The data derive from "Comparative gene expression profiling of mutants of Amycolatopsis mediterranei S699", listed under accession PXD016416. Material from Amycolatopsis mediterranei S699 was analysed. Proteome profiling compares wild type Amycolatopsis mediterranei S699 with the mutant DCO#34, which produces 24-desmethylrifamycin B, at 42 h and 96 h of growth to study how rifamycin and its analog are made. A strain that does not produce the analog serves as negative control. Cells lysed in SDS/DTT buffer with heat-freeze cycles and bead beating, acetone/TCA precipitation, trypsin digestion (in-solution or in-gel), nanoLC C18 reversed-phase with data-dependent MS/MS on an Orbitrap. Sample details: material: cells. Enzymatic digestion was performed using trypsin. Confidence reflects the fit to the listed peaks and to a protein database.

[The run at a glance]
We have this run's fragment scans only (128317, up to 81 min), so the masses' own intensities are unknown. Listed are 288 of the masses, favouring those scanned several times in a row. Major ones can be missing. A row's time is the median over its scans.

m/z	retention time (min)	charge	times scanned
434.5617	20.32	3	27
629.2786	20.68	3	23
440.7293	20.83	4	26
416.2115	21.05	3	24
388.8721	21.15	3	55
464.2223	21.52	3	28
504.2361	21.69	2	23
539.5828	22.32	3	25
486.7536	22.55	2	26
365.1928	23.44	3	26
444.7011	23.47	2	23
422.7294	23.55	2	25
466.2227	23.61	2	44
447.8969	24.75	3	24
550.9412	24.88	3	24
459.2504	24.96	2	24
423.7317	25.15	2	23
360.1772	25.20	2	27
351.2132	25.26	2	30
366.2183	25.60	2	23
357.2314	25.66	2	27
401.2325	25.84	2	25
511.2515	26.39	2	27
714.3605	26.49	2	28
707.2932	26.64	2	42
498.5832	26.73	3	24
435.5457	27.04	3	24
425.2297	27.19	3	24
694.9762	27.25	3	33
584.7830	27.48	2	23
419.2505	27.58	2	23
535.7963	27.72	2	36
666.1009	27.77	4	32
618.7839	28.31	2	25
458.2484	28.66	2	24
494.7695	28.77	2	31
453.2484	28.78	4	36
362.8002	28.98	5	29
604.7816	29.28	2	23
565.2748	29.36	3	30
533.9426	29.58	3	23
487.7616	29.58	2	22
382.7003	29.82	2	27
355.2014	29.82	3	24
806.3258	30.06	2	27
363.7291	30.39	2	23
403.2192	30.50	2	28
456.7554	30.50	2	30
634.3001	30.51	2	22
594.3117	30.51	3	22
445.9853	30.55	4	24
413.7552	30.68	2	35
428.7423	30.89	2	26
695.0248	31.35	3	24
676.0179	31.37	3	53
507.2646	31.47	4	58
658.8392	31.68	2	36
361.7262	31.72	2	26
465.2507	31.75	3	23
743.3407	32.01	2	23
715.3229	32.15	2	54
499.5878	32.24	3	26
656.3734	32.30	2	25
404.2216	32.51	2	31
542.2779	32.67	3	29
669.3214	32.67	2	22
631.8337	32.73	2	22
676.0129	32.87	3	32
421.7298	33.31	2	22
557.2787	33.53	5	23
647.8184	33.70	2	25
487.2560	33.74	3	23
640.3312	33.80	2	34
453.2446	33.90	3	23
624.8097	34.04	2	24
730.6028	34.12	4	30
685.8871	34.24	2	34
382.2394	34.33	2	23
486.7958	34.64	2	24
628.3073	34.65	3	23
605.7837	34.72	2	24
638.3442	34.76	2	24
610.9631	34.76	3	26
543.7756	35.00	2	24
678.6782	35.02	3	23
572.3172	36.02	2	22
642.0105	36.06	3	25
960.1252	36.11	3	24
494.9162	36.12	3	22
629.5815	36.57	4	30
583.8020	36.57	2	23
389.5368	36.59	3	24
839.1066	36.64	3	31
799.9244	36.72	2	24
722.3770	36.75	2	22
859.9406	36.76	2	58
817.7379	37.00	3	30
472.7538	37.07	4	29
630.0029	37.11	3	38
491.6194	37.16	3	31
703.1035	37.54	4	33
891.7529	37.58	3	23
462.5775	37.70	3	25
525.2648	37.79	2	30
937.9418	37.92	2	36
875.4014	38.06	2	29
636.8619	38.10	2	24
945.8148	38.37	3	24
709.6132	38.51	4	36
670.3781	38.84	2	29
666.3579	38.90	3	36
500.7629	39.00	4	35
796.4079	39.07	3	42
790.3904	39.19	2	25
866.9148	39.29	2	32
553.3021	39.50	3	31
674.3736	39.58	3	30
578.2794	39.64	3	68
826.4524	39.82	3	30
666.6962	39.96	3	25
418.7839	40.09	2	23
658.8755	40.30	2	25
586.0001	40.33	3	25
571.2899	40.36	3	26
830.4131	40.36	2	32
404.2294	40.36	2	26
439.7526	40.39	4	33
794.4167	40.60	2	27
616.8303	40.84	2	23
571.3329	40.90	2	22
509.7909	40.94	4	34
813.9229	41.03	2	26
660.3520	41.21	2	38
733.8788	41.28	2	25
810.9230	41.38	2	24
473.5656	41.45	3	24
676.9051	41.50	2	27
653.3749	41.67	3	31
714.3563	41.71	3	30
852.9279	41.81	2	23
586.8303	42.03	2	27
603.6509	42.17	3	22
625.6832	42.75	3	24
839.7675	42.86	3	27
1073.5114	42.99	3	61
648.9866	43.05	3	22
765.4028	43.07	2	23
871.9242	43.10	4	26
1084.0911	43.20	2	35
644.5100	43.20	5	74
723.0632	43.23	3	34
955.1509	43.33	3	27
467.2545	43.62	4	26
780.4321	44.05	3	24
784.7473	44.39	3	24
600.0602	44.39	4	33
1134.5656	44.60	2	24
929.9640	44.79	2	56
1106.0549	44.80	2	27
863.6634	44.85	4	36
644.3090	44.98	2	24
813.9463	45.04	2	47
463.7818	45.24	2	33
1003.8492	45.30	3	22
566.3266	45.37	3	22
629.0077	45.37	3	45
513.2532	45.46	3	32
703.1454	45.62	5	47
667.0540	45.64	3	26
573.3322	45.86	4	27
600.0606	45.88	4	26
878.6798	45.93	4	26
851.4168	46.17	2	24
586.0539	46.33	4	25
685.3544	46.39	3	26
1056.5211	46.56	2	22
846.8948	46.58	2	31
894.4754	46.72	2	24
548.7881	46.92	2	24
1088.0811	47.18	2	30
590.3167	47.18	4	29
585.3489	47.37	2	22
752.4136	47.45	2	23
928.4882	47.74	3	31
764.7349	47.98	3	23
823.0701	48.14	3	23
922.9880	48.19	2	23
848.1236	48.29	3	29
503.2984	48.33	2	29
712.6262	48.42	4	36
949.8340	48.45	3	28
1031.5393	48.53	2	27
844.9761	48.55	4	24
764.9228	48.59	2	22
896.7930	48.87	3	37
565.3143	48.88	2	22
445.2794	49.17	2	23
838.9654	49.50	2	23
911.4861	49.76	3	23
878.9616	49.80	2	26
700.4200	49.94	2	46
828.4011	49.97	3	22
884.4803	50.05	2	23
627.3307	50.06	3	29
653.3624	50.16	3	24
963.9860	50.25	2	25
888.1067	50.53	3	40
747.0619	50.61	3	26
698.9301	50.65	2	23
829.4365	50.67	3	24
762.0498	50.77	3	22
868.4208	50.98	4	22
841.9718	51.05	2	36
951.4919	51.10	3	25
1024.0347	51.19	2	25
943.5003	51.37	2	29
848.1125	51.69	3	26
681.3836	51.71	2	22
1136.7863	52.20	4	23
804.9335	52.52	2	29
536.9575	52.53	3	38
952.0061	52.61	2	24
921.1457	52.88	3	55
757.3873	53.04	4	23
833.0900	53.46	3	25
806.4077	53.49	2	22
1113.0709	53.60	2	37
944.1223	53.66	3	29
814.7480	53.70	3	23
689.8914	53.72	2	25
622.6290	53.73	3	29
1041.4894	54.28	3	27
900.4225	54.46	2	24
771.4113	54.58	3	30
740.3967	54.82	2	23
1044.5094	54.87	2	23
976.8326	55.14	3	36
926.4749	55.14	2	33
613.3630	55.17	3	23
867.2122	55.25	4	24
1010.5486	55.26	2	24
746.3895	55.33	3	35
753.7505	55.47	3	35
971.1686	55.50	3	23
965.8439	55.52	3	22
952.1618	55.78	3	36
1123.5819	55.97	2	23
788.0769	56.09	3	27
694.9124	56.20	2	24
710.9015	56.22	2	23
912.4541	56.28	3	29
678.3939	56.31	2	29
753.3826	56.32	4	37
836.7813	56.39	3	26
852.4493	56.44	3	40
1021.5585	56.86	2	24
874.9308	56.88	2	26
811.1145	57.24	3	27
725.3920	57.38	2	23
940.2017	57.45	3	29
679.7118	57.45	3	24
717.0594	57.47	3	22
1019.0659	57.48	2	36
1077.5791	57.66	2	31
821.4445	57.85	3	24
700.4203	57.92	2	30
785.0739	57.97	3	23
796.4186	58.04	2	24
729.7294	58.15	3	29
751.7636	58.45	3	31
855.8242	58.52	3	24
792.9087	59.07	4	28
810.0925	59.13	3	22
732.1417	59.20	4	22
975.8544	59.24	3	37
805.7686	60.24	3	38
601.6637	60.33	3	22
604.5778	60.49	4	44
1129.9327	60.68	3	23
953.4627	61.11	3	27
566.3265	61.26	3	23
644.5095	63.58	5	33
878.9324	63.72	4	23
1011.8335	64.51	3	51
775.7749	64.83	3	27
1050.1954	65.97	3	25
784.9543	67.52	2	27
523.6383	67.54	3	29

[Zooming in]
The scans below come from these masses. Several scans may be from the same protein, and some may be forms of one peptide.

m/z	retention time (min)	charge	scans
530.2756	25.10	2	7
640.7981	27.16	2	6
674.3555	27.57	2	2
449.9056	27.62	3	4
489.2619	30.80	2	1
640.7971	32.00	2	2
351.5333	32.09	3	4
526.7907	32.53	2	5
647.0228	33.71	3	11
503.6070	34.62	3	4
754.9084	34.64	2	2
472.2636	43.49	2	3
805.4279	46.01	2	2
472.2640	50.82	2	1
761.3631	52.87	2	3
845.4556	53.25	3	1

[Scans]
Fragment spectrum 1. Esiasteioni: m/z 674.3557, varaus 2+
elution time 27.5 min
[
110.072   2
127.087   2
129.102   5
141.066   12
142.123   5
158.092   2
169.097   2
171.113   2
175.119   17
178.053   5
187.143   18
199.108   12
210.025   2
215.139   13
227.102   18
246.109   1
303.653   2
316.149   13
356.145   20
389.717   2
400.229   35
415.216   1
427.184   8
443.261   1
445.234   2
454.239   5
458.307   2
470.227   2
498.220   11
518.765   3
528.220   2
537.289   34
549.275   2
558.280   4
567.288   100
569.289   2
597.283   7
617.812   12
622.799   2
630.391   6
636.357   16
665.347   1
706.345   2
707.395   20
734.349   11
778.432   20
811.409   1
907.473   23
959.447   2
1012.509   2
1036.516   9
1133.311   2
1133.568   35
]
Peaks accounted for: 567.288 (y10(2+)); 400.229 (y3); 1133.568 (y10); 537.289 (y4); 907.473 (y8); 707.395 (y6); 778.432 (y7); 356.145 (internal PEE); 187.143 (a2); 227.102 (internal PE); 175.119 (y1); 636.357 (y5); 215.139 (b2); 617.812 (y11(2+)); 199.108 (internal TP); 498.220 (internal PEEAA); 1036.516 (y9); 427.184 (internal PEEA); 597.283 (internal PEEAAV); 454.239 (y8(2+)); 558.280 (y10-H2O(2+)); 518.765 (y9(2+)); 171.113 (internal AV); 445.234 (y8-H2O(2+)); 158.092 (y1-NH3); 110.072 (imm. H); 389.717 (y7(2+)); 665.347 (precursor-H2O(2+))
Best match: ITPEEAAVHPQR [almost certain, 99%]
From: Serine/threonine protein phosphatase PstP (RAM_00275, A0A9R0U4L3)

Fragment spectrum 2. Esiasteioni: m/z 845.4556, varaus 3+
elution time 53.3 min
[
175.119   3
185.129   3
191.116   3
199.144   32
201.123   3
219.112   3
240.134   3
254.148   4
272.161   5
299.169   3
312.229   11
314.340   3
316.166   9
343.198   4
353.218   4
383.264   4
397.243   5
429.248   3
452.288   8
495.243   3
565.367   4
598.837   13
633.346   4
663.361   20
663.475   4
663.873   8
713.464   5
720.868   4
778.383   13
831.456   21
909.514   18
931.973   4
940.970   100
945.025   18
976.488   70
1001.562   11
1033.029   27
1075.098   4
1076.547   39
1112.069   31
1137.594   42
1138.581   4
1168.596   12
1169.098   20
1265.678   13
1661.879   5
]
Peaks accounted for: 940.970 (y16(2+)); 976.488 (y17(2+)); 1076.547 (y19(2+)); 199.144 (b2); 1112.069 (y20(2+)); 1033.029 (y18(2+)); 663.361 (y11(2+)); 1169.098 (y21(2+) M+1); 778.383 (y13(2+)); 598.837 (y10(2+)); 1168.596 (y21(2+)); 312.229 (b3); 452.288 (b5-H2O); 713.464 (y6); 272.161 (internal IAS); 343.198 (internal ASLA); 720.868 (y12(2+)); 565.367 (b6-H2O); 254.148 (internal IAS-H2O); 383.264 (b4); 931.973 (y16-H2O(2+)); 175.119 (y1); 201.123 (internal SL); 185.129 (internal IA)
Best match: VVIASLAPLDDDEPRDDLLAQLR [almost certain, 99%]
From: Serine/threonine protein phosphatase PstP (RAM_00275, A0A9R0U4L3)

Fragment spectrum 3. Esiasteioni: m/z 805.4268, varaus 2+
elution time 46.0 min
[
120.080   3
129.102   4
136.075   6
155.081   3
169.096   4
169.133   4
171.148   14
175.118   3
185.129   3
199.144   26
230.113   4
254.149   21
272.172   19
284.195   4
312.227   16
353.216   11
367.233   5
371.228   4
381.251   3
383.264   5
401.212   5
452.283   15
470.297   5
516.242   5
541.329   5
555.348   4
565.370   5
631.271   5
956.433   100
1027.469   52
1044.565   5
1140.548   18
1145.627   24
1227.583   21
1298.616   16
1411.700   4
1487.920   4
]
Against scan 2, this peptide measures about 924.51 Da lighter. Recurring here: that scan's b2, b3, b4 and y1.
Peaks accounted for: 956.433 (y8); 1027.469 (y9); 199.144 (b2); 1227.583 (y11); 272.172 (y2); 1140.548 (y10); 1298.616 (y12); 312.227 (b3); 452.283 (b5-H2O); 171.148 (a2); 516.242 (y4); 383.264 (b4); 470.297 (b5); 401.212 (y3); 565.370 (b6-H2O); 631.271 (y5); 1411.700 (y13); 284.195 (internal VIA); 169.096 (internal AP); 371.228 (internal VIAS); 175.118 (y1); 185.129 (internal IA)
Best match: VVIASLAPLDDDEPR [almost certain, 99%]
From: Serine/threonine protein phosphatase PstP (RAM_00275, A0A9R0U4L3)

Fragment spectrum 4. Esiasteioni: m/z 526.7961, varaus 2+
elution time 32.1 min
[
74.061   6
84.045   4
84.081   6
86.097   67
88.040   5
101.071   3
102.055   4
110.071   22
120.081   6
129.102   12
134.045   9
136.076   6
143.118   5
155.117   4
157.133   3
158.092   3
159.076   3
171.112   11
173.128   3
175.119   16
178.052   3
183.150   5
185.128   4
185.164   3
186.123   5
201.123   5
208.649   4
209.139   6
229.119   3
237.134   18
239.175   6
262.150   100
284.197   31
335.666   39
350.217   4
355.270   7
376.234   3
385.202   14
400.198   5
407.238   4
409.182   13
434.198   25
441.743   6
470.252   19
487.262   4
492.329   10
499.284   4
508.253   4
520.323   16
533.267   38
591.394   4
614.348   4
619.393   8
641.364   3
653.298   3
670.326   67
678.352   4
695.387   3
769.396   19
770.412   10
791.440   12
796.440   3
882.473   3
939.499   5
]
Peaks accounted for: 262.150 (y2); 86.097 (imm. L/I); 670.326 (y6); 335.666 (y6(2+)); 533.267 (y5); 284.197 (b3); 434.198 (y4); 110.071 (imm. H); 769.396 (y7); 470.252 (y9(2+)); 237.134 (internal VH); 175.119 (y1); 520.323 (b5); 385.202 (y7(2+)); 409.182 (internal HVGD); 791.440 (b8); 171.112 (b2); 492.329 (a5); 619.393 (b6); 209.139 (internal VH-CO); 441.743 (y8(2+)); 88.040 (imm. D); 143.118 (a2); 939.499 (y9); 407.238 (internal GLVH); 350.217 (internal LVH); 591.394 (a6); 882.473 (y8); 158.092 (y1-NH3); 653.298 (y6-NH3)
Best match: LGLVHVGDSR [almost certain, 99%]
From: Serine/threonine protein phosphatase PstP (RAM_00275, A0A9R0U4L3)

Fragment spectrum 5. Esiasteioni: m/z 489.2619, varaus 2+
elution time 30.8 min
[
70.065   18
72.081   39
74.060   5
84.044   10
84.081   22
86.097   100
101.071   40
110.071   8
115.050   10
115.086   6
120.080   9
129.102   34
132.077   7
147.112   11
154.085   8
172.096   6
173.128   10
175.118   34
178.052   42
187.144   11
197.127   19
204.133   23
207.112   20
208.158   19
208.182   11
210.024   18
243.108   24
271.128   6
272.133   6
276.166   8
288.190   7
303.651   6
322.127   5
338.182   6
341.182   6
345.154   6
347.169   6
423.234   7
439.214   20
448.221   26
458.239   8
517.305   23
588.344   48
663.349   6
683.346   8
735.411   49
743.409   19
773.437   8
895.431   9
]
Peaks accounted for: 86.097 (imm. L/I); 735.411 (y6); 588.344 (y5); 101.071 (imm. Q); 175.118 (y1); 243.108 (b3); 517.305 (y4); 84.044 (imm. Q-NH3); 115.050 (b2); 120.080 (imm. F); 276.166 (y2); 423.234 (y7-H2O(2+)); 347.169 (internal QFA); 74.060 (imm. T)
Best match: GGQFAQITR [almost certain, 99%]
From: Serine/threonine protein phosphatase PstP (RAM_00275, A0A9R0U4L3)

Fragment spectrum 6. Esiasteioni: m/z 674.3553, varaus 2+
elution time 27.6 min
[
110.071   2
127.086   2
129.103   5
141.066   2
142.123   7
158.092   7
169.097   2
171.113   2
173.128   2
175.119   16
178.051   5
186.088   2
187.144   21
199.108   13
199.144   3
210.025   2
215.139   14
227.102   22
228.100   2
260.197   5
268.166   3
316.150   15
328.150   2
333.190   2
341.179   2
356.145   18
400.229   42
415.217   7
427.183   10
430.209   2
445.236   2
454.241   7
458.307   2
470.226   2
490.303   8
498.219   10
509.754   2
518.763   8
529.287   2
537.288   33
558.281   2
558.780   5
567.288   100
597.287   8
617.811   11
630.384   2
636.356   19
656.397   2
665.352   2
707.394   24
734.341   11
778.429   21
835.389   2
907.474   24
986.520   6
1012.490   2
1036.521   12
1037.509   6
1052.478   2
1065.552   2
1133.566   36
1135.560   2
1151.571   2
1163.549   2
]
Same precursor as scan 1 and at about the same time. The peaks in common include that scan's y7, y8, y8(2+), y9, y9(2+), y10, y10(2+) and y11(2+).
Peaks accounted for: 567.288 (y10(2+)); 400.229 (y3); 1133.566 (y10); 537.288 (y4); 907.474 (y8); 707.394 (y6); 227.102 (internal PE); 187.144 (a2); 778.429 (y7); 636.356 (y5); 356.145 (internal PEE); 175.119 (y1); 215.139 (b2); 199.108 (internal TP); 1036.521 (y9); 617.811 (y11(2+)); 427.183 (internal PEEA); 498.219 (internal PEEAA); 597.287 (internal PEEAAV); 518.763 (y9(2+)); 454.241 (y8(2+)); 158.092 (y1-NH3); 558.780 (y10-NH3(2+)); 110.071 (imm. H); 328.150 (internal TPE); 558.281 (y10-H2O(2+)); 509.754 (y9-H2O(2+)); 665.352 (precursor-H2O(2+)); 445.236 (y8-H2O(2+)); 171.113 (internal AV)
Best match: ITPEEAAVHPQR [almost certain, 99%]
From: Serine/threonine protein phosphatase PstP (RAM_00275, A0A9R0U4L3)

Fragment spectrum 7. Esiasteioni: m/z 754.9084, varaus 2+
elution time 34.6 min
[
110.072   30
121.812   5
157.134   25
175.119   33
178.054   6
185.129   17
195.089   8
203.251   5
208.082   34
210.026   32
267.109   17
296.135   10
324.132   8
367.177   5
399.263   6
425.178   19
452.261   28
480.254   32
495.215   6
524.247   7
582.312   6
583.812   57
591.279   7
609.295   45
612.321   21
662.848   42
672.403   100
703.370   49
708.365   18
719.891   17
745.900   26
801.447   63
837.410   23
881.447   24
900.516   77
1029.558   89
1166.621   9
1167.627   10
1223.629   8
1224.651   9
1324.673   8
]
Peaks accounted for: 672.403 (y6); 1029.558 (y9); 900.516 (y8); 801.447 (y7); 583.812 (y10(2+)); 609.295 (b6); 662.848 (y12(2+)); 175.119 (y1); 480.254 (b5); 110.072 (imm. H); 452.261 (a5); 745.900 (precursor-H2O(2+)); 157.134 (a2); 837.410 (b8); 612.321 (y11(2+)); 425.178 (internal TGHE); 708.365 (b7); 267.109 (internal HE); 185.129 (b2); 1167.627 (y10 M+1); 296.135 (internal TGH); 1166.621 (y10); 1324.673 (y12); 1223.629 (y11); 324.132 (internal GHE); 195.089 (internal GH); 591.279 (b6-H2O)
Best match: ALTGHEVEPSLTVR [almost certain, 99%]
From: Serine/threonine protein phosphatase PstP (RAM_00275, A0A9R0U4L3)

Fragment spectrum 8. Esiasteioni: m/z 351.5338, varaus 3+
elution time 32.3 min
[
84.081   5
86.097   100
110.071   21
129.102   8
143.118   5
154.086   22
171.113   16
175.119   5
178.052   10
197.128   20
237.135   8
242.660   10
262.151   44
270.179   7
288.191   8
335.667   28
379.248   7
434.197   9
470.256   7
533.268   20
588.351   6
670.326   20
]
The same neutral mass as scan 4, in a different charge state and at about the same time. Recurring here: scan 4's b2, y1, y2, y4, y5, y6, y6(2+) and y9(2+).
Peaks accounted for: 86.097 (imm. L/I); 262.151 (y2); 335.667 (y6(2+)); 110.071 (imm. H); 670.326 (y6); 533.268 (y5); 171.113 (b2); 434.197 (y4); 237.135 (internal VH); 470.256 (y9(2+)); 270.179 (internal GLV); 175.119 (y1); 143.118 (a2)
Best match: LGLVHVGDSR [almost certain, 99%]
From: Serine/threonine protein phosphatase PstP (RAM_00275, A0A9R0U4L3)

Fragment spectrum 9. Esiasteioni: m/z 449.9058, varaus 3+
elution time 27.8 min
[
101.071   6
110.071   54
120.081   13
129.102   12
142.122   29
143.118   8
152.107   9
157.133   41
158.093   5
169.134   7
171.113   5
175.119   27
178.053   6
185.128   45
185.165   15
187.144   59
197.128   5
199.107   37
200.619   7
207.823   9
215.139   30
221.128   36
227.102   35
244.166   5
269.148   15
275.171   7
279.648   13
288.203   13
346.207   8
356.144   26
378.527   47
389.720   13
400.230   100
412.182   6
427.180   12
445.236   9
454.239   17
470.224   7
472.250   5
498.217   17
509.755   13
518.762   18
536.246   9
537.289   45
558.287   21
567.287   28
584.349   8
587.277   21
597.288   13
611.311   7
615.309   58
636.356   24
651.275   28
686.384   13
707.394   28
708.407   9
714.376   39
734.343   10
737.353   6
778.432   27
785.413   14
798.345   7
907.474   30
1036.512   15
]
Same neutral mass as scan 6, in a different charge state and at about the same time. The peaks in common include that scan's y5, y6, y7, y8, y8(2+), y9, y9(2+) and y10(2+).
Peaks accounted for: 400.230 (y3); 187.144 (a2); 110.071 (imm. H); 378.527 (y10(3+)); 537.289 (y4); 199.107 (internal TP); 227.102 (internal PE); 215.139 (b2); 907.474 (y8); 567.287 (y10(2+)); 707.394 (y6); 175.119 (y1); 778.432 (y7); 356.144 (internal PEE); 636.356 (y5); 558.287 (y10-H2O(2+)); 518.762 (y9(2+)); 498.217 (internal PEEAA); 454.239 (y8(2+)); 1036.512 (y9); 269.148 (y4(2+)); 597.288 (internal PEEAAV); 509.755 (y9-H2O(2+)); 389.720 (y7(2+)); 427.180 (internal PEEA); 445.236 (y8-H2O(2+)); 143.118 (internal AV-CO); 200.619 (y3(2+)); 101.071 (imm. Q); 171.113 (internal AV); 158.093 (y1-NH3); 197.128 (b2-H2O)
Best match: ITPEEAAVHPQR [almost certain, 99%]
From: Serine/threonine protein phosphatase PstP (RAM_00275, A0A9R0U4L3)

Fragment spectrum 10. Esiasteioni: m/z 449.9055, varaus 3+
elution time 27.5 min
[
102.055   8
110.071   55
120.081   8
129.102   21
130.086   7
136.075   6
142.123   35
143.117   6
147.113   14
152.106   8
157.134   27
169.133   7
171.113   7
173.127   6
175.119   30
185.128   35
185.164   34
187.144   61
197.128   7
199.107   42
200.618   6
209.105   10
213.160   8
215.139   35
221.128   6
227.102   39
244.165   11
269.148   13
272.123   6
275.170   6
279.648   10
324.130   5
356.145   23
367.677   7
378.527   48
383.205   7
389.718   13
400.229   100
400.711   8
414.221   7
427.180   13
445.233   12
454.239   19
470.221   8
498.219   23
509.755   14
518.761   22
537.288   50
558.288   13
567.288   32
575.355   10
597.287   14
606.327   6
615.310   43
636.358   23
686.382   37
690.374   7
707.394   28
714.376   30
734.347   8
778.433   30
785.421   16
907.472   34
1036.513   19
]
Same precursor as scan 9 and at about the same time. Recurring here: scan 9's y7, y7(2+), y8, y8(2+), y9, y9(2+), y10(2+) and y10(3+).
Peaks accounted for: 400.229 (y3); 187.144 (a2); 110.071 (imm. H); 537.288 (y4); 378.527 (y10(3+)); 199.107 (internal TP); 227.102 (internal PE); 215.139 (b2); 907.472 (y8); 567.288 (y10(2+)); 778.433 (y7); 175.119 (y1); 707.394 (y6); 636.358 (y5); 356.145 (internal PEE); 498.219 (internal PEEAA); 518.761 (y9(2+)); 454.239 (y8(2+)); 1036.513 (y9); 597.287 (internal PEEAAV); 509.755 (y9-H2O(2+)); 558.288 (y10-H2O(2+)); 427.180 (internal PEEA); 269.148 (y4(2+)); 389.718 (y7(2+)); 445.233 (y8-H2O(2+)); 102.055 (imm. E); 171.113 (internal AV); 383.205 (y3-NH3); 197.128 (b2-H2O); 690.374 (y6-NH3); 200.618 (y3(2+)); 143.117 (internal AV-CO); 272.123 (internal EAA)
Best match: ITPEEAAVHPQR [almost certain, 99%]
From: Serine/threonine protein phosphatase PstP (RAM_00275, A0A9R0U4L3)

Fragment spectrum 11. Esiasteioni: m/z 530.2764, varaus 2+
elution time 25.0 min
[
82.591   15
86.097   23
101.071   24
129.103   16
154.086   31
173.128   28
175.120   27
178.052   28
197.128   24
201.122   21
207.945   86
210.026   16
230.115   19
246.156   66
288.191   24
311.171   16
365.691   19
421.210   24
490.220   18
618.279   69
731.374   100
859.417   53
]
Peaks accounted for: 731.374 (y6); 618.279 (y5); 246.156 (y2); 859.417 (y7); 173.128 (a2); 175.120 (y1); 421.210 (y7-H2O(2+)); 101.071 (imm. Q); 86.097 (imm. L/I); 201.122 (b2); 490.220 (y4); 311.171 (b3-H2O)
Best match: VTQLQEDAR [almost certain, 99%]
From: Serine/threonine protein phosphatase PstP (RAM_00275, A0A9R0U4L3)

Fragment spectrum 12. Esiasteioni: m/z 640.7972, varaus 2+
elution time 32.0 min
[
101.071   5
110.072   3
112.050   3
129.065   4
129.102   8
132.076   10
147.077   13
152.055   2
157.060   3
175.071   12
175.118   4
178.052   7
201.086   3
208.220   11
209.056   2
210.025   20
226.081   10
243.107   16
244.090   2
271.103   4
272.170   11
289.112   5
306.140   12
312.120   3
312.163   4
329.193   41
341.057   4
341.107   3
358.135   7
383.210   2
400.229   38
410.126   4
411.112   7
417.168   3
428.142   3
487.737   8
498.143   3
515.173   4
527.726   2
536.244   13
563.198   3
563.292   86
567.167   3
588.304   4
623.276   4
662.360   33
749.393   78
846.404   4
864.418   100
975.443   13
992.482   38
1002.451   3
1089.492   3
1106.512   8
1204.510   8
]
Peaks accounted for: 864.418 (y8); 563.292 (y5); 749.393 (y7); 329.193 (y3); 992.482 (y9); 400.229 (y4); 662.360 (y6); 243.107 (internal NQ); 147.077 (a2); 975.443 (y9-NH3); 175.071 (b2); 272.170 (y2); 1106.512 (y10); 487.737 (y9-H2O(2+)); 358.135 (internal NQD); 289.112 (b3); 101.071 (imm. Q); 129.065 (internal AG); 312.163 (y3-NH3); 175.118 (y1); 846.404 (y8-H2O); 271.103 (b3-H2O); 515.173 (b5-NH3); 1089.492 (y10-NH3); 157.060 (b2-H2O); 417.168 (b4); 244.090 (internal QD)
Best match: SSNQDSVYAGPR [almost certain, 99%]
From: Serine/threonine protein phosphatase PstP (RAM_00275, A0A9R0U4L3)

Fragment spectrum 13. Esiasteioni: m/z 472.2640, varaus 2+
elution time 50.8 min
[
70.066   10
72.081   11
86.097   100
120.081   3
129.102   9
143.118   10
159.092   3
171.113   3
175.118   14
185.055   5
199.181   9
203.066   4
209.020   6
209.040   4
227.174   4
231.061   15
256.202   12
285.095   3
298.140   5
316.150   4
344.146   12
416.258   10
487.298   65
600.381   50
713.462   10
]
Peaks accounted for: 86.097 (imm. L/I); 487.298 (y4); 600.381 (y5); 231.061 (b2); 175.118 (y1); 344.146 (b3); 416.258 (y3); 713.462 (y6); 199.181 (internal LL-CO); 316.150 (a3); 227.174 (internal LL); 203.066 (a2)
Best match: DDLLAQLR [almost certain, 99%]
From: Serine/threonine protein phosphatase PstP (RAM_00275, A0A9R0U4L3)

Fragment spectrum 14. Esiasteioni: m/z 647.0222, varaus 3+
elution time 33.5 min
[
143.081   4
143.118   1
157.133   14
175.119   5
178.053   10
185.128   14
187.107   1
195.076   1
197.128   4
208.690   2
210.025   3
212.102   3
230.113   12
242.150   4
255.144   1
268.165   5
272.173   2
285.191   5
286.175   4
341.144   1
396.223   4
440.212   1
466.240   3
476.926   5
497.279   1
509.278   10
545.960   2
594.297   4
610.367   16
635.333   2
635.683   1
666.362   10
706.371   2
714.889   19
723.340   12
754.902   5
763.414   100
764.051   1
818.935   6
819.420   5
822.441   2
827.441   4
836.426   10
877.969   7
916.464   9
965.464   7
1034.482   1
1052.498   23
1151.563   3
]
Peaks accounted for: 763.414 (y13(2+)); 714.889 (y12(2+)); 610.367 (y5); 185.128 (b2); 157.133 (a2); 230.113 (internal TQ); 666.362 (y11(2+)); 877.969 (y15(2+)); 818.935 (y14-NH3(2+)); 175.119 (y1); 268.165 (b3-H2O); 754.902 (y13-NH3(2+)); 396.223 (b4-H2O); 286.175 (b3); 827.441 (y14(2+)); 212.102 (internal TQ-H2O); 706.371 (y12-NH3(2+)); 822.441 (y7); 272.173 (y2); 497.279 (y4); 255.144 (y2-NH3)
Best match: ALTQPPPQQRPDLPQPR [almost certain, 99%]
From: Serine/threonine protein phosphatase PstP (RAM_00275, A0A9R0U4L3)
Probably mixed in: AAVSEIEQYQR/2 at m/z 647.33, with 143.081 (b2); 242.150 (b3); 466.240 (y3); 594.297 (y4); 723.340 (y5); 836.426 (y6); 965.464 (y7); 1052.498 (y8); 1151.563 (y9)

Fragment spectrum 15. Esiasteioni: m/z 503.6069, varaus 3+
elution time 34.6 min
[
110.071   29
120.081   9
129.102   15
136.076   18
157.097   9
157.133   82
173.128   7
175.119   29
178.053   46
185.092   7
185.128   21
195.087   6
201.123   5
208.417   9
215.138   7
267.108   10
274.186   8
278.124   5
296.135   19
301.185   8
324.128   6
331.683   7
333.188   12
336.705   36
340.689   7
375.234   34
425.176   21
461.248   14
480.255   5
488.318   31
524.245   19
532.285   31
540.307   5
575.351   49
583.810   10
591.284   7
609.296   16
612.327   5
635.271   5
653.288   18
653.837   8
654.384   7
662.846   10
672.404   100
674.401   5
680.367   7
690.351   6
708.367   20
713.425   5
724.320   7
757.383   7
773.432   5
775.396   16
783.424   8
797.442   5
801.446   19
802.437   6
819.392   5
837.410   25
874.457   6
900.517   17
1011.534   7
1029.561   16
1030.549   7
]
Same neutral mass as scan 7, at another charge and at about the same time. The peaks in common include that scan's y1, y6, y7, y8, y9, y10(2+), y11(2+) and y12(2+).
Peaks accounted for: 672.404 (y6); 157.133 (a2); 575.351 (y5); 336.705 (y6(2+)); 375.234 (y3); 488.318 (y4); 110.071 (imm. H); 175.119 (y1); 837.410 (b8); 425.176 (internal TGHE); 185.128 (b2); 708.367 (b7); 801.446 (y7); 296.135 (internal TGH); 900.517 (y8); 1029.561 (y9); 609.296 (b6); 267.108 (internal HE); 662.846 (y12(2+)); 583.810 (y10(2+)); 157.097 (internal PS-CO); 653.837 (y12-H2O(2+)); 274.186 (y2); 215.138 (internal LT); 185.092 (internal PS); 173.128 (internal SL-CO); 680.367 (a7); 591.284 (b6-H2O); 195.087 (internal GH); 690.351 (b7-H2O); 324.128 (internal GHE); 480.255 (b5); 201.123 (internal SL); 278.124 (internal TGH-H2O); 612.327 (y11(2+)); 819.392 (b8-H2O)
Best match: ALTGHEVEPSLTVR [almost certain, 99%]
From: Serine/threonine protein phosphatase PstP (RAM_00275, A0A9R0U4L3)

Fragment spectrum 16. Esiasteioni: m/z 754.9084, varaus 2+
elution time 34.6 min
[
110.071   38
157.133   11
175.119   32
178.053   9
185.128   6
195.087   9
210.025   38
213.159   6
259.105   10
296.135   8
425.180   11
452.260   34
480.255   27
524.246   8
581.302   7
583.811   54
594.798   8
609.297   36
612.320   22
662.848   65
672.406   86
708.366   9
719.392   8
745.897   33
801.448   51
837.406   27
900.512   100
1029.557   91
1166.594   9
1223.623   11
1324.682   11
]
The same precursor as scan 7 and at about the same time. The peaks in common include that scan's y7, y8, y9, y10(2+), y11, y11(2+), y12 and y12(2+).
Peaks accounted for: 900.512 (y8); 1029.557 (y9); 672.406 (y6); 662.848 (y12(2+)); 583.811 (y10(2+)); 801.448 (y7); 110.071 (imm. H); 609.297 (b6); 452.260 (a5); 745.897 (precursor-H2O(2+)); 175.119 (y1); 837.406 (b8); 480.255 (b5); 612.320 (y11(2+)); 425.180 (internal TGHE); 1324.682 (y12); 157.133 (a2); 1223.623 (y11); 708.366 (b7); 195.087 (internal GH); 296.135 (internal TGH); 719.392 (y13(2+)); 581.302 (a6); 185.128 (b2)
Best match: ALTGHEVEPSLTVR [almost certain, 99%]
From: Serine/threonine protein phosphatase PstP (RAM_00275, A0A9R0U4L3)

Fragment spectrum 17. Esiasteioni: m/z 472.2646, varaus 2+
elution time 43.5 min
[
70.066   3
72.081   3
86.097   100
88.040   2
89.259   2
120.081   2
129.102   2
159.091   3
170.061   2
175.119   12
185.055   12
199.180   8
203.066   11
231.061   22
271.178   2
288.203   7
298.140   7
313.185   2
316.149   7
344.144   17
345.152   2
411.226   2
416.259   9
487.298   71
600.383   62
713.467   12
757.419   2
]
The same precursor as scan 13, but 7 min earlier. Shared peaks include scan 13's b2, b3, y1, y3, y4, y5 and y6.
Peaks accounted for: 86.097 (imm. L/I); 487.298 (y4); 600.383 (y5); 231.061 (b2); 344.144 (b3); 713.467 (y6); 175.119 (y1); 203.066 (a2); 416.259 (y3); 288.203 (y2); 316.149 (a3); 88.040 (a1); 313.185 (internal LAQ); 271.178 (y2-NH3)
Best match: DDLLAQLR [almost certain, 99%]
From: Serine/threonine protein phosphatase PstP (RAM_00275, A0A9R0U4L3)

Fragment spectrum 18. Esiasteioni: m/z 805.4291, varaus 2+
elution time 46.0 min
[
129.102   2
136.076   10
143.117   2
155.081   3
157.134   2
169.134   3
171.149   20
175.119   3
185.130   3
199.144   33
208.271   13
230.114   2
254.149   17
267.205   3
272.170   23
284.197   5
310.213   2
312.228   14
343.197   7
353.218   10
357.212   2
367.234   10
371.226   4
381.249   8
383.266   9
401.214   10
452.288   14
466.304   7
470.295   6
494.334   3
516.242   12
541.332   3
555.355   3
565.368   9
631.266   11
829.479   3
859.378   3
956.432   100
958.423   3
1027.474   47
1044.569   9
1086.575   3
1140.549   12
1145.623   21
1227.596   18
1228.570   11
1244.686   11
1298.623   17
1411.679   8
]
The same precursor as scan 3 and at about the same time. Recurring here: that scan's y3, y4, y5, y8, y9, y10, y11 and y12.
Peaks accounted for: 956.432 (y8); 1027.474 (y9); 199.144 (b2); 272.170 (y2); 171.149 (a2); 1227.596 (y11); 1298.623 (y12); 312.228 (b3); 452.288 (b5-H2O); 1140.549 (y10); 516.242 (y4); 631.266 (y5); 401.214 (y3); 565.368 (b6-H2O); 383.266 (b4); 343.197 (internal ASLA); 470.295 (b5); 284.197 (internal VIA); 371.226 (internal VIAS); 185.130 (internal IA); 175.119 (y1); 859.378 (y7); 157.134 (internal IA-CO)
Best match: VVIASLAPLDDDEPR [almost certain, 99%]
From: Serine/threonine protein phosphatase PstP (RAM_00275, A0A9R0U4L3)

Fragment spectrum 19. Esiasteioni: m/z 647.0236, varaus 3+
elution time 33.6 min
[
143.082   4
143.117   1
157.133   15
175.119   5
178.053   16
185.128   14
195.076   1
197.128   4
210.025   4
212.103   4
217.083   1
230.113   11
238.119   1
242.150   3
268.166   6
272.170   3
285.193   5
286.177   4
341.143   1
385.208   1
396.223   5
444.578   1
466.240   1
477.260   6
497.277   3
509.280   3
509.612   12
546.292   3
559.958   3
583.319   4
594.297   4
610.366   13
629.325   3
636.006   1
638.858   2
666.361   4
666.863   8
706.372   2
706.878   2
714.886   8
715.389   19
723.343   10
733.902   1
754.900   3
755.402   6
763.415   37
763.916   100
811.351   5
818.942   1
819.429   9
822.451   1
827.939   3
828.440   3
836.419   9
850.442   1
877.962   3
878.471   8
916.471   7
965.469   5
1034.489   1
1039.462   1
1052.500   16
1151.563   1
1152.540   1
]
The same precursor as scan 14 and at about the same time. Shared peaks include that scan's y2, y4, y5, y7, y11(2+), y12(2+), y13(2+) and y15(2+).
Peaks accounted for: 763.415 (y13(2+)); 157.133 (a2); 185.128 (b2); 610.366 (y5); 714.886 (y12(2+)); 268.166 (b3-H2O); 175.119 (y1); 396.223 (b4-H2O); 286.177 (b3); 666.361 (y11(2+)); 272.170 (y2); 497.277 (y4); 877.962 (y15(2+)); 754.900 (y13-NH3(2+)); 706.878 (y12-NH3(2+) M+1); 706.372 (y12-NH3(2+)); 818.942 (y14-NH3(2+)); 822.451 (y7)
Best match: ALTQPPPQQRPDLPQPR [almost certain, 99%]
From: Serine/threonine protein phosphatase PstP (RAM_00275, A0A9R0U4L3)
Probably mixed in: AAVSEIEQYQR/2 at m/z 647.33, with 143.082 (b2); 242.150 (b3); 466.240 (y3); 594.297 (y4); 723.343 (y5); 836.419 (y6); 965.469 (y7); 1052.500 (y8); 1151.563 (y9)

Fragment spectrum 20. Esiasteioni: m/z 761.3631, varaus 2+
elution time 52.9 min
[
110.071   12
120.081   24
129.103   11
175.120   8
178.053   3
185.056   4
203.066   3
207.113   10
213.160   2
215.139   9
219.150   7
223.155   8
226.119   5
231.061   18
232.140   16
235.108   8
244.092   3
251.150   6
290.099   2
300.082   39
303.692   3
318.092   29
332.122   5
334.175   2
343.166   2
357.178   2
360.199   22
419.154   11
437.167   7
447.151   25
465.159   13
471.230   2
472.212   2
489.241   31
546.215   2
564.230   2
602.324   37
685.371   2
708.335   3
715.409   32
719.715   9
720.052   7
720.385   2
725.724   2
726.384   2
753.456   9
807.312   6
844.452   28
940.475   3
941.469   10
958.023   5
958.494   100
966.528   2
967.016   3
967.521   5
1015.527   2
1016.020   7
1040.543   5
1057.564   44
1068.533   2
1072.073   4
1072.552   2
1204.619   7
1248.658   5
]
Peaks accounted for: 958.494 (y8); 1057.564 (y9); 300.082 (b3-H2O); 602.324 (y5); 715.409 (y6); 489.241 (y4); 318.092 (b3); 844.452 (y7); 447.151 (b4-H2O); 120.081 (imm. F); 360.199 (y3); 231.061 (b2); 232.140 (y2); 465.159 (b4); 941.469 (y8-NH3); 207.113 (internal SF-CO); 175.120 (y1); 235.108 (internal SF); 437.167 (a4); 807.312 (b7); 1040.543 (y9-NH3); 940.475 (y8-H2O); 203.066 (a2); 244.092 (internal NE); 471.230 (y4-H2O); 357.178 (internal NEL); 290.099 (a3); 564.230 (b5); 334.175 (internal SFV); 546.215 (b5-H2O); 472.212 (y4-NH3)
Best match: DDSFVNELLEQGR [almost certain, 99%]
From: Serine/threonine protein phosphatase PstP (RAM_00275, A0A9R0U4L3)

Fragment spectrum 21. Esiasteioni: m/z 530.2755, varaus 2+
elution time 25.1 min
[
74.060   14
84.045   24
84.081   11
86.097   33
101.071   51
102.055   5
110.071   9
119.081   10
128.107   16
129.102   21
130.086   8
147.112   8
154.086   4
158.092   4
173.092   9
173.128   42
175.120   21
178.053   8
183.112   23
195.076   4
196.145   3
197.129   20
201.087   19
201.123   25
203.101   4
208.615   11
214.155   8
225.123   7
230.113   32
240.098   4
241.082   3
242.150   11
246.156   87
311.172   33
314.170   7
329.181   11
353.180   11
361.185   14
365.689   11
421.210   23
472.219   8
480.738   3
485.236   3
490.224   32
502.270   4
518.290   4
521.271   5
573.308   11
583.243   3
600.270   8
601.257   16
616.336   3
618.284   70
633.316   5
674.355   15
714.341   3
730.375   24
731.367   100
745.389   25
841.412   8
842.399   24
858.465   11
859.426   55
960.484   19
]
Same precursor as scan 11 and at about the same time. Shared peaks include that scan's b2, y1, y2, y4, y5, y6 and y7.
Peaks accounted for: 731.367 (y6); 246.156 (y2); 618.284 (y5); 859.426 (y7); 101.071 (imm. Q); 173.128 (a2); 311.172 (b3-H2O); 86.097 (imm. L/I); 490.224 (y4); 230.113 (internal TQ); 201.123 (b2); 842.399 (y7-NH3); 84.045 (imm. E-H2O); 421.210 (y7-H2O(2+)); 183.112 (b2-H2O); 175.120 (y1); 601.257 (y5-NH3); 74.060 (imm. T); 361.185 (y3); 329.181 (b3); 242.150 (internal QL); 214.155 (internal QL-CO); 472.219 (y4-H2O); 841.412 (y7-H2O); 600.270 (y5-H2O); 521.271 (precursor-H2O(2+)); 102.055 (imm. E); 158.092 (y1-NH3); 714.341 (y6-NH3); 480.738 (y8(2+))
Best match: VTQLQEDAR [almost certain, 99%]
From: Serine/threonine protein phosphatase PstP (RAM_00275, A0A9R0U4L3)

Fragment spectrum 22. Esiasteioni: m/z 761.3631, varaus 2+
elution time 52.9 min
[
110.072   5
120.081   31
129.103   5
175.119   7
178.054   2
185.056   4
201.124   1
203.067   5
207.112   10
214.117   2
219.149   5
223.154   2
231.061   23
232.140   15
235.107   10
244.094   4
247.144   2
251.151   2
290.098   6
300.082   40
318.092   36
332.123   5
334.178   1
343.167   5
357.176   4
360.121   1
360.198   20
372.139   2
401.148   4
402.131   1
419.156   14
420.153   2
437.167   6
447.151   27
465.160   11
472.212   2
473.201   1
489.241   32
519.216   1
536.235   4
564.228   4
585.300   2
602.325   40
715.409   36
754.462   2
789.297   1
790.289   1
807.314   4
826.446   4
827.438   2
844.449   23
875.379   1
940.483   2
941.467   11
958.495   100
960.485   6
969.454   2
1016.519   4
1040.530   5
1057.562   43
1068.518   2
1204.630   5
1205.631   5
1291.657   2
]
The same precursor as scan 20 and at about the same time. The peaks in common include scan 20's y2, y3, y4, y5, y6, y7, y8 and y9.
Peaks accounted for: 958.495 (y8); 1057.562 (y9); 602.325 (y5); 300.082 (b3-H2O); 715.409 (y6); 318.092 (b3); 489.241 (y4); 120.081 (imm. F); 447.151 (b4-H2O); 844.449 (y7); 231.061 (b2); 360.198 (y3); 232.140 (y2); 465.160 (b4); 941.467 (y8-NH3); 235.107 (internal SF); 207.112 (internal SF-CO); 175.119 (y1); 437.167 (a4); 290.098 (a3); 203.067 (a2); 1205.631 (y10 M+1); 1040.530 (y9-NH3); 1204.630 (y10); 219.149 (internal FV-CO); 564.228 (b5); 807.314 (b7); 244.094 (internal NE); 826.446 (y7-H2O); 357.176 (internal NEL); 536.235 (a5); 1291.657 (y11); 940.483 (y8-H2O); 472.212 (y4-NH3); 247.144 (internal FV); 214.117 (internal VN); 585.300 (y5-NH3); 789.297 (b7-H2O); 790.289 (b7-NH3); 334.178 (internal SFV)
Best match: DDSFVNELLEQGR [almost certain, 99%]
From: Serine/threonine protein phosphatase PstP (RAM_00275, A0A9R0U4L3)

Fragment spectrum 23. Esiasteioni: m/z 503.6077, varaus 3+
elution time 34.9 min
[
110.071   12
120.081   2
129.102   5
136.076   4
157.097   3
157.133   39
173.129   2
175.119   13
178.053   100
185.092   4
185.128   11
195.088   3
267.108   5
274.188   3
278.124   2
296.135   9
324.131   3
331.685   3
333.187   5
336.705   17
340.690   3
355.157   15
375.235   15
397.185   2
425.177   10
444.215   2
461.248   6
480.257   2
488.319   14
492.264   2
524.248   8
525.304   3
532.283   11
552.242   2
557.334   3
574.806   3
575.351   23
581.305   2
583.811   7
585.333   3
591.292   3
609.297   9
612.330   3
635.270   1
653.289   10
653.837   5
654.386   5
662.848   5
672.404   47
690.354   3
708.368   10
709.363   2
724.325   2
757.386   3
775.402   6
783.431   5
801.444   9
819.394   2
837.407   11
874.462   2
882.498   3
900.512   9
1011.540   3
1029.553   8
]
The same neutral mass as scan 7, in a different charge state and at about the same time. Shared peaks include scan 7's b8, y1, y6, y7, y8, y9, y10(2+) and y12(2+).
Peaks accounted for: 672.404 (y6); 157.133 (a2); 575.351 (y5); 336.705 (y6(2+)); 375.235 (y3); 488.319 (y4); 175.119 (y1); 110.071 (imm. H); 837.407 (b8); 185.128 (b2); 425.177 (internal TGHE); 708.368 (b7); 296.135 (internal TGH); 900.512 (y8); 801.444 (y7); 609.297 (b6); 1029.553 (y9); 583.811 (y10(2+)); 662.848 (y12(2+)); 783.431 (y7-H2O); 654.386 (y6-H2O); 267.108 (internal HE); 653.837 (y12-H2O(2+)); 185.092 (internal PS); 195.088 (internal GH); 591.292 (b6-H2O); 882.498 (y8-H2O); 1011.540 (y9-H2O); 574.806 (y10-H2O(2+)); 324.131 (internal GHE); 557.334 (y5-H2O); 157.097 (internal PS-CO); 690.354 (b7-H2O); 274.188 (y2); 480.257 (b5); 819.394 (b8-H2O); 581.305 (a6); 278.124 (internal TGH-H2O)
Best match: ALTGHEVEPSLTVR [almost certain, 99%]
From: Serine/threonine protein phosphatase PstP (RAM_00275, A0A9R0U4L3)

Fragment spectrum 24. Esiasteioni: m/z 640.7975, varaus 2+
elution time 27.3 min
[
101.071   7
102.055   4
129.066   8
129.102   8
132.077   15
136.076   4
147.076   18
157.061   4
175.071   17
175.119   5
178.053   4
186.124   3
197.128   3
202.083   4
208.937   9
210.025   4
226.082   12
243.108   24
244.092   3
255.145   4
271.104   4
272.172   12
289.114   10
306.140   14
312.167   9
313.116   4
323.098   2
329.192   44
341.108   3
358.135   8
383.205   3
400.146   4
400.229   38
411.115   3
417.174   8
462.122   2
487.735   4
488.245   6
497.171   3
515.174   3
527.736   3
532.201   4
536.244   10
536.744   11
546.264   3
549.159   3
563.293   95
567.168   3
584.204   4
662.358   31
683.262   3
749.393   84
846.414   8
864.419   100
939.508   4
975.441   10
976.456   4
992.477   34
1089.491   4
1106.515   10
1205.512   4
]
The same precursor as scan 12, but 5 min earlier. Recurring here: scan 12's y3, y4, y5, y6, y7, y8, y9 and y10.
Peaks accounted for: 864.419 (y8); 563.293 (y5); 749.393 (y7); 329.192 (y3); 400.229 (y4); 992.477 (y9); 662.358 (y6); 243.108 (internal NQ); 147.076 (a2); 175.071 (b2); 272.172 (y2); 1106.515 (y10); 289.114 (b3); 312.167 (y3-NH3); 417.174 (b4); 358.135 (internal NQD); 129.066 (internal AG); 846.414 (y8-H2O); 101.071 (imm. Q); 175.119 (y1); 157.061 (b2-H2O); 202.083 (internal SN); 487.735 (y9-H2O(2+)); 255.145 (y2-NH3); 271.104 (b3-H2O); 136.076 (imm. Y); 1089.491 (y10-NH3); 400.146 (b4-NH3); 532.201 (b5); 515.174 (b5-NH3); 546.264 (y5-NH3); 383.205 (y4-NH3); 244.092 (internal QD)
Best match: SSNQDSVYAGPR [almost certain, 99%]
From: Serine/threonine protein phosphatase PstP (RAM_00275, A0A9R0U4L3)

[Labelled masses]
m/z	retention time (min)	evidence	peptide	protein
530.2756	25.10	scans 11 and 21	VTQLQEDAR	Serine/threonine protein phosphatase PstP (A0A9R0U4L3)
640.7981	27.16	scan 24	SSNQDSVYAGPR	Serine/threonine protein phosphatase PstP (A0A9R0U4L3)
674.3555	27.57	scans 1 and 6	ITPEEAAVHPQR	Serine/threonine protein phosphatase PstP (A0A9R0U4L3)
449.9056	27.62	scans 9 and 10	ITPEEAAVHPQR	Serine/threonine protein phosphatase PstP (A0A9R0U4L3)
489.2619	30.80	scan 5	GGQFAQITR	Serine/threonine protein phosphatase PstP (A0A9R0U4L3)
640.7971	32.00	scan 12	SSNQDSVYAGPR	Serine/threonine protein phosphatase PstP (A0A9R0U4L3)
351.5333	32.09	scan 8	LGLVHVGDSR	Serine/threonine protein phosphatase PstP (A0A9R0U4L3)
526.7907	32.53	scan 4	LGLVHVGDSR	Serine/threonine protein phosphatase PstP (A0A9R0U4L3)
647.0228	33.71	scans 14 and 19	ALTQPPPQQRPDLPQPR	Serine/threonine protein phosphatase PstP (A0A9R0U4L3)
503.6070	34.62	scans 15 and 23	ALTGHEVEPSLTVR	Serine/threonine protein phosphatase PstP (A0A9R0U4L3)
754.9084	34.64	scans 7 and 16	ALTGHEVEPSLTVR	Serine/threonine protein phosphatase PstP (A0A9R0U4L3)
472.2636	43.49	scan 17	DDLLAQLR	Serine/threonine protein phosphatase PstP (A0A9R0U4L3)
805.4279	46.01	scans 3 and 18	VVIASLAPLDDDEPR	Serine/threonine protein phosphatase PstP (A0A9R0U4L3)
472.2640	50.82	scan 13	DDLLAQLR	Serine/threonine protein phosphatase PstP (A0A9R0U4L3)
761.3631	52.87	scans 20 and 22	DDSFVNELLEQGR	Serine/threonine protein phosphatase PstP (A0A9R0U4L3)
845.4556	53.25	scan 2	VVIASLAPLDDDEPRDDLLAQLR	Serine/threonine protein phosphatase PstP (A0A9R0U4L3)

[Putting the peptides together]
- Scans 1, 2, 3, 4, 5, 6, 7, 8, 9, 10, 11, 12, 13, 14, 15, 16, 17, 18, 19, 20, 21, 22, 23 and 24: 11 peptides of Serine/threonine protein phosphatase PstP (RAM_00275, A0A9R0U4L3). These scans cover residues 18-29, 49-71, 108-117, 123-156, 162-175, 270-286 and 370-378 of its 465 residues.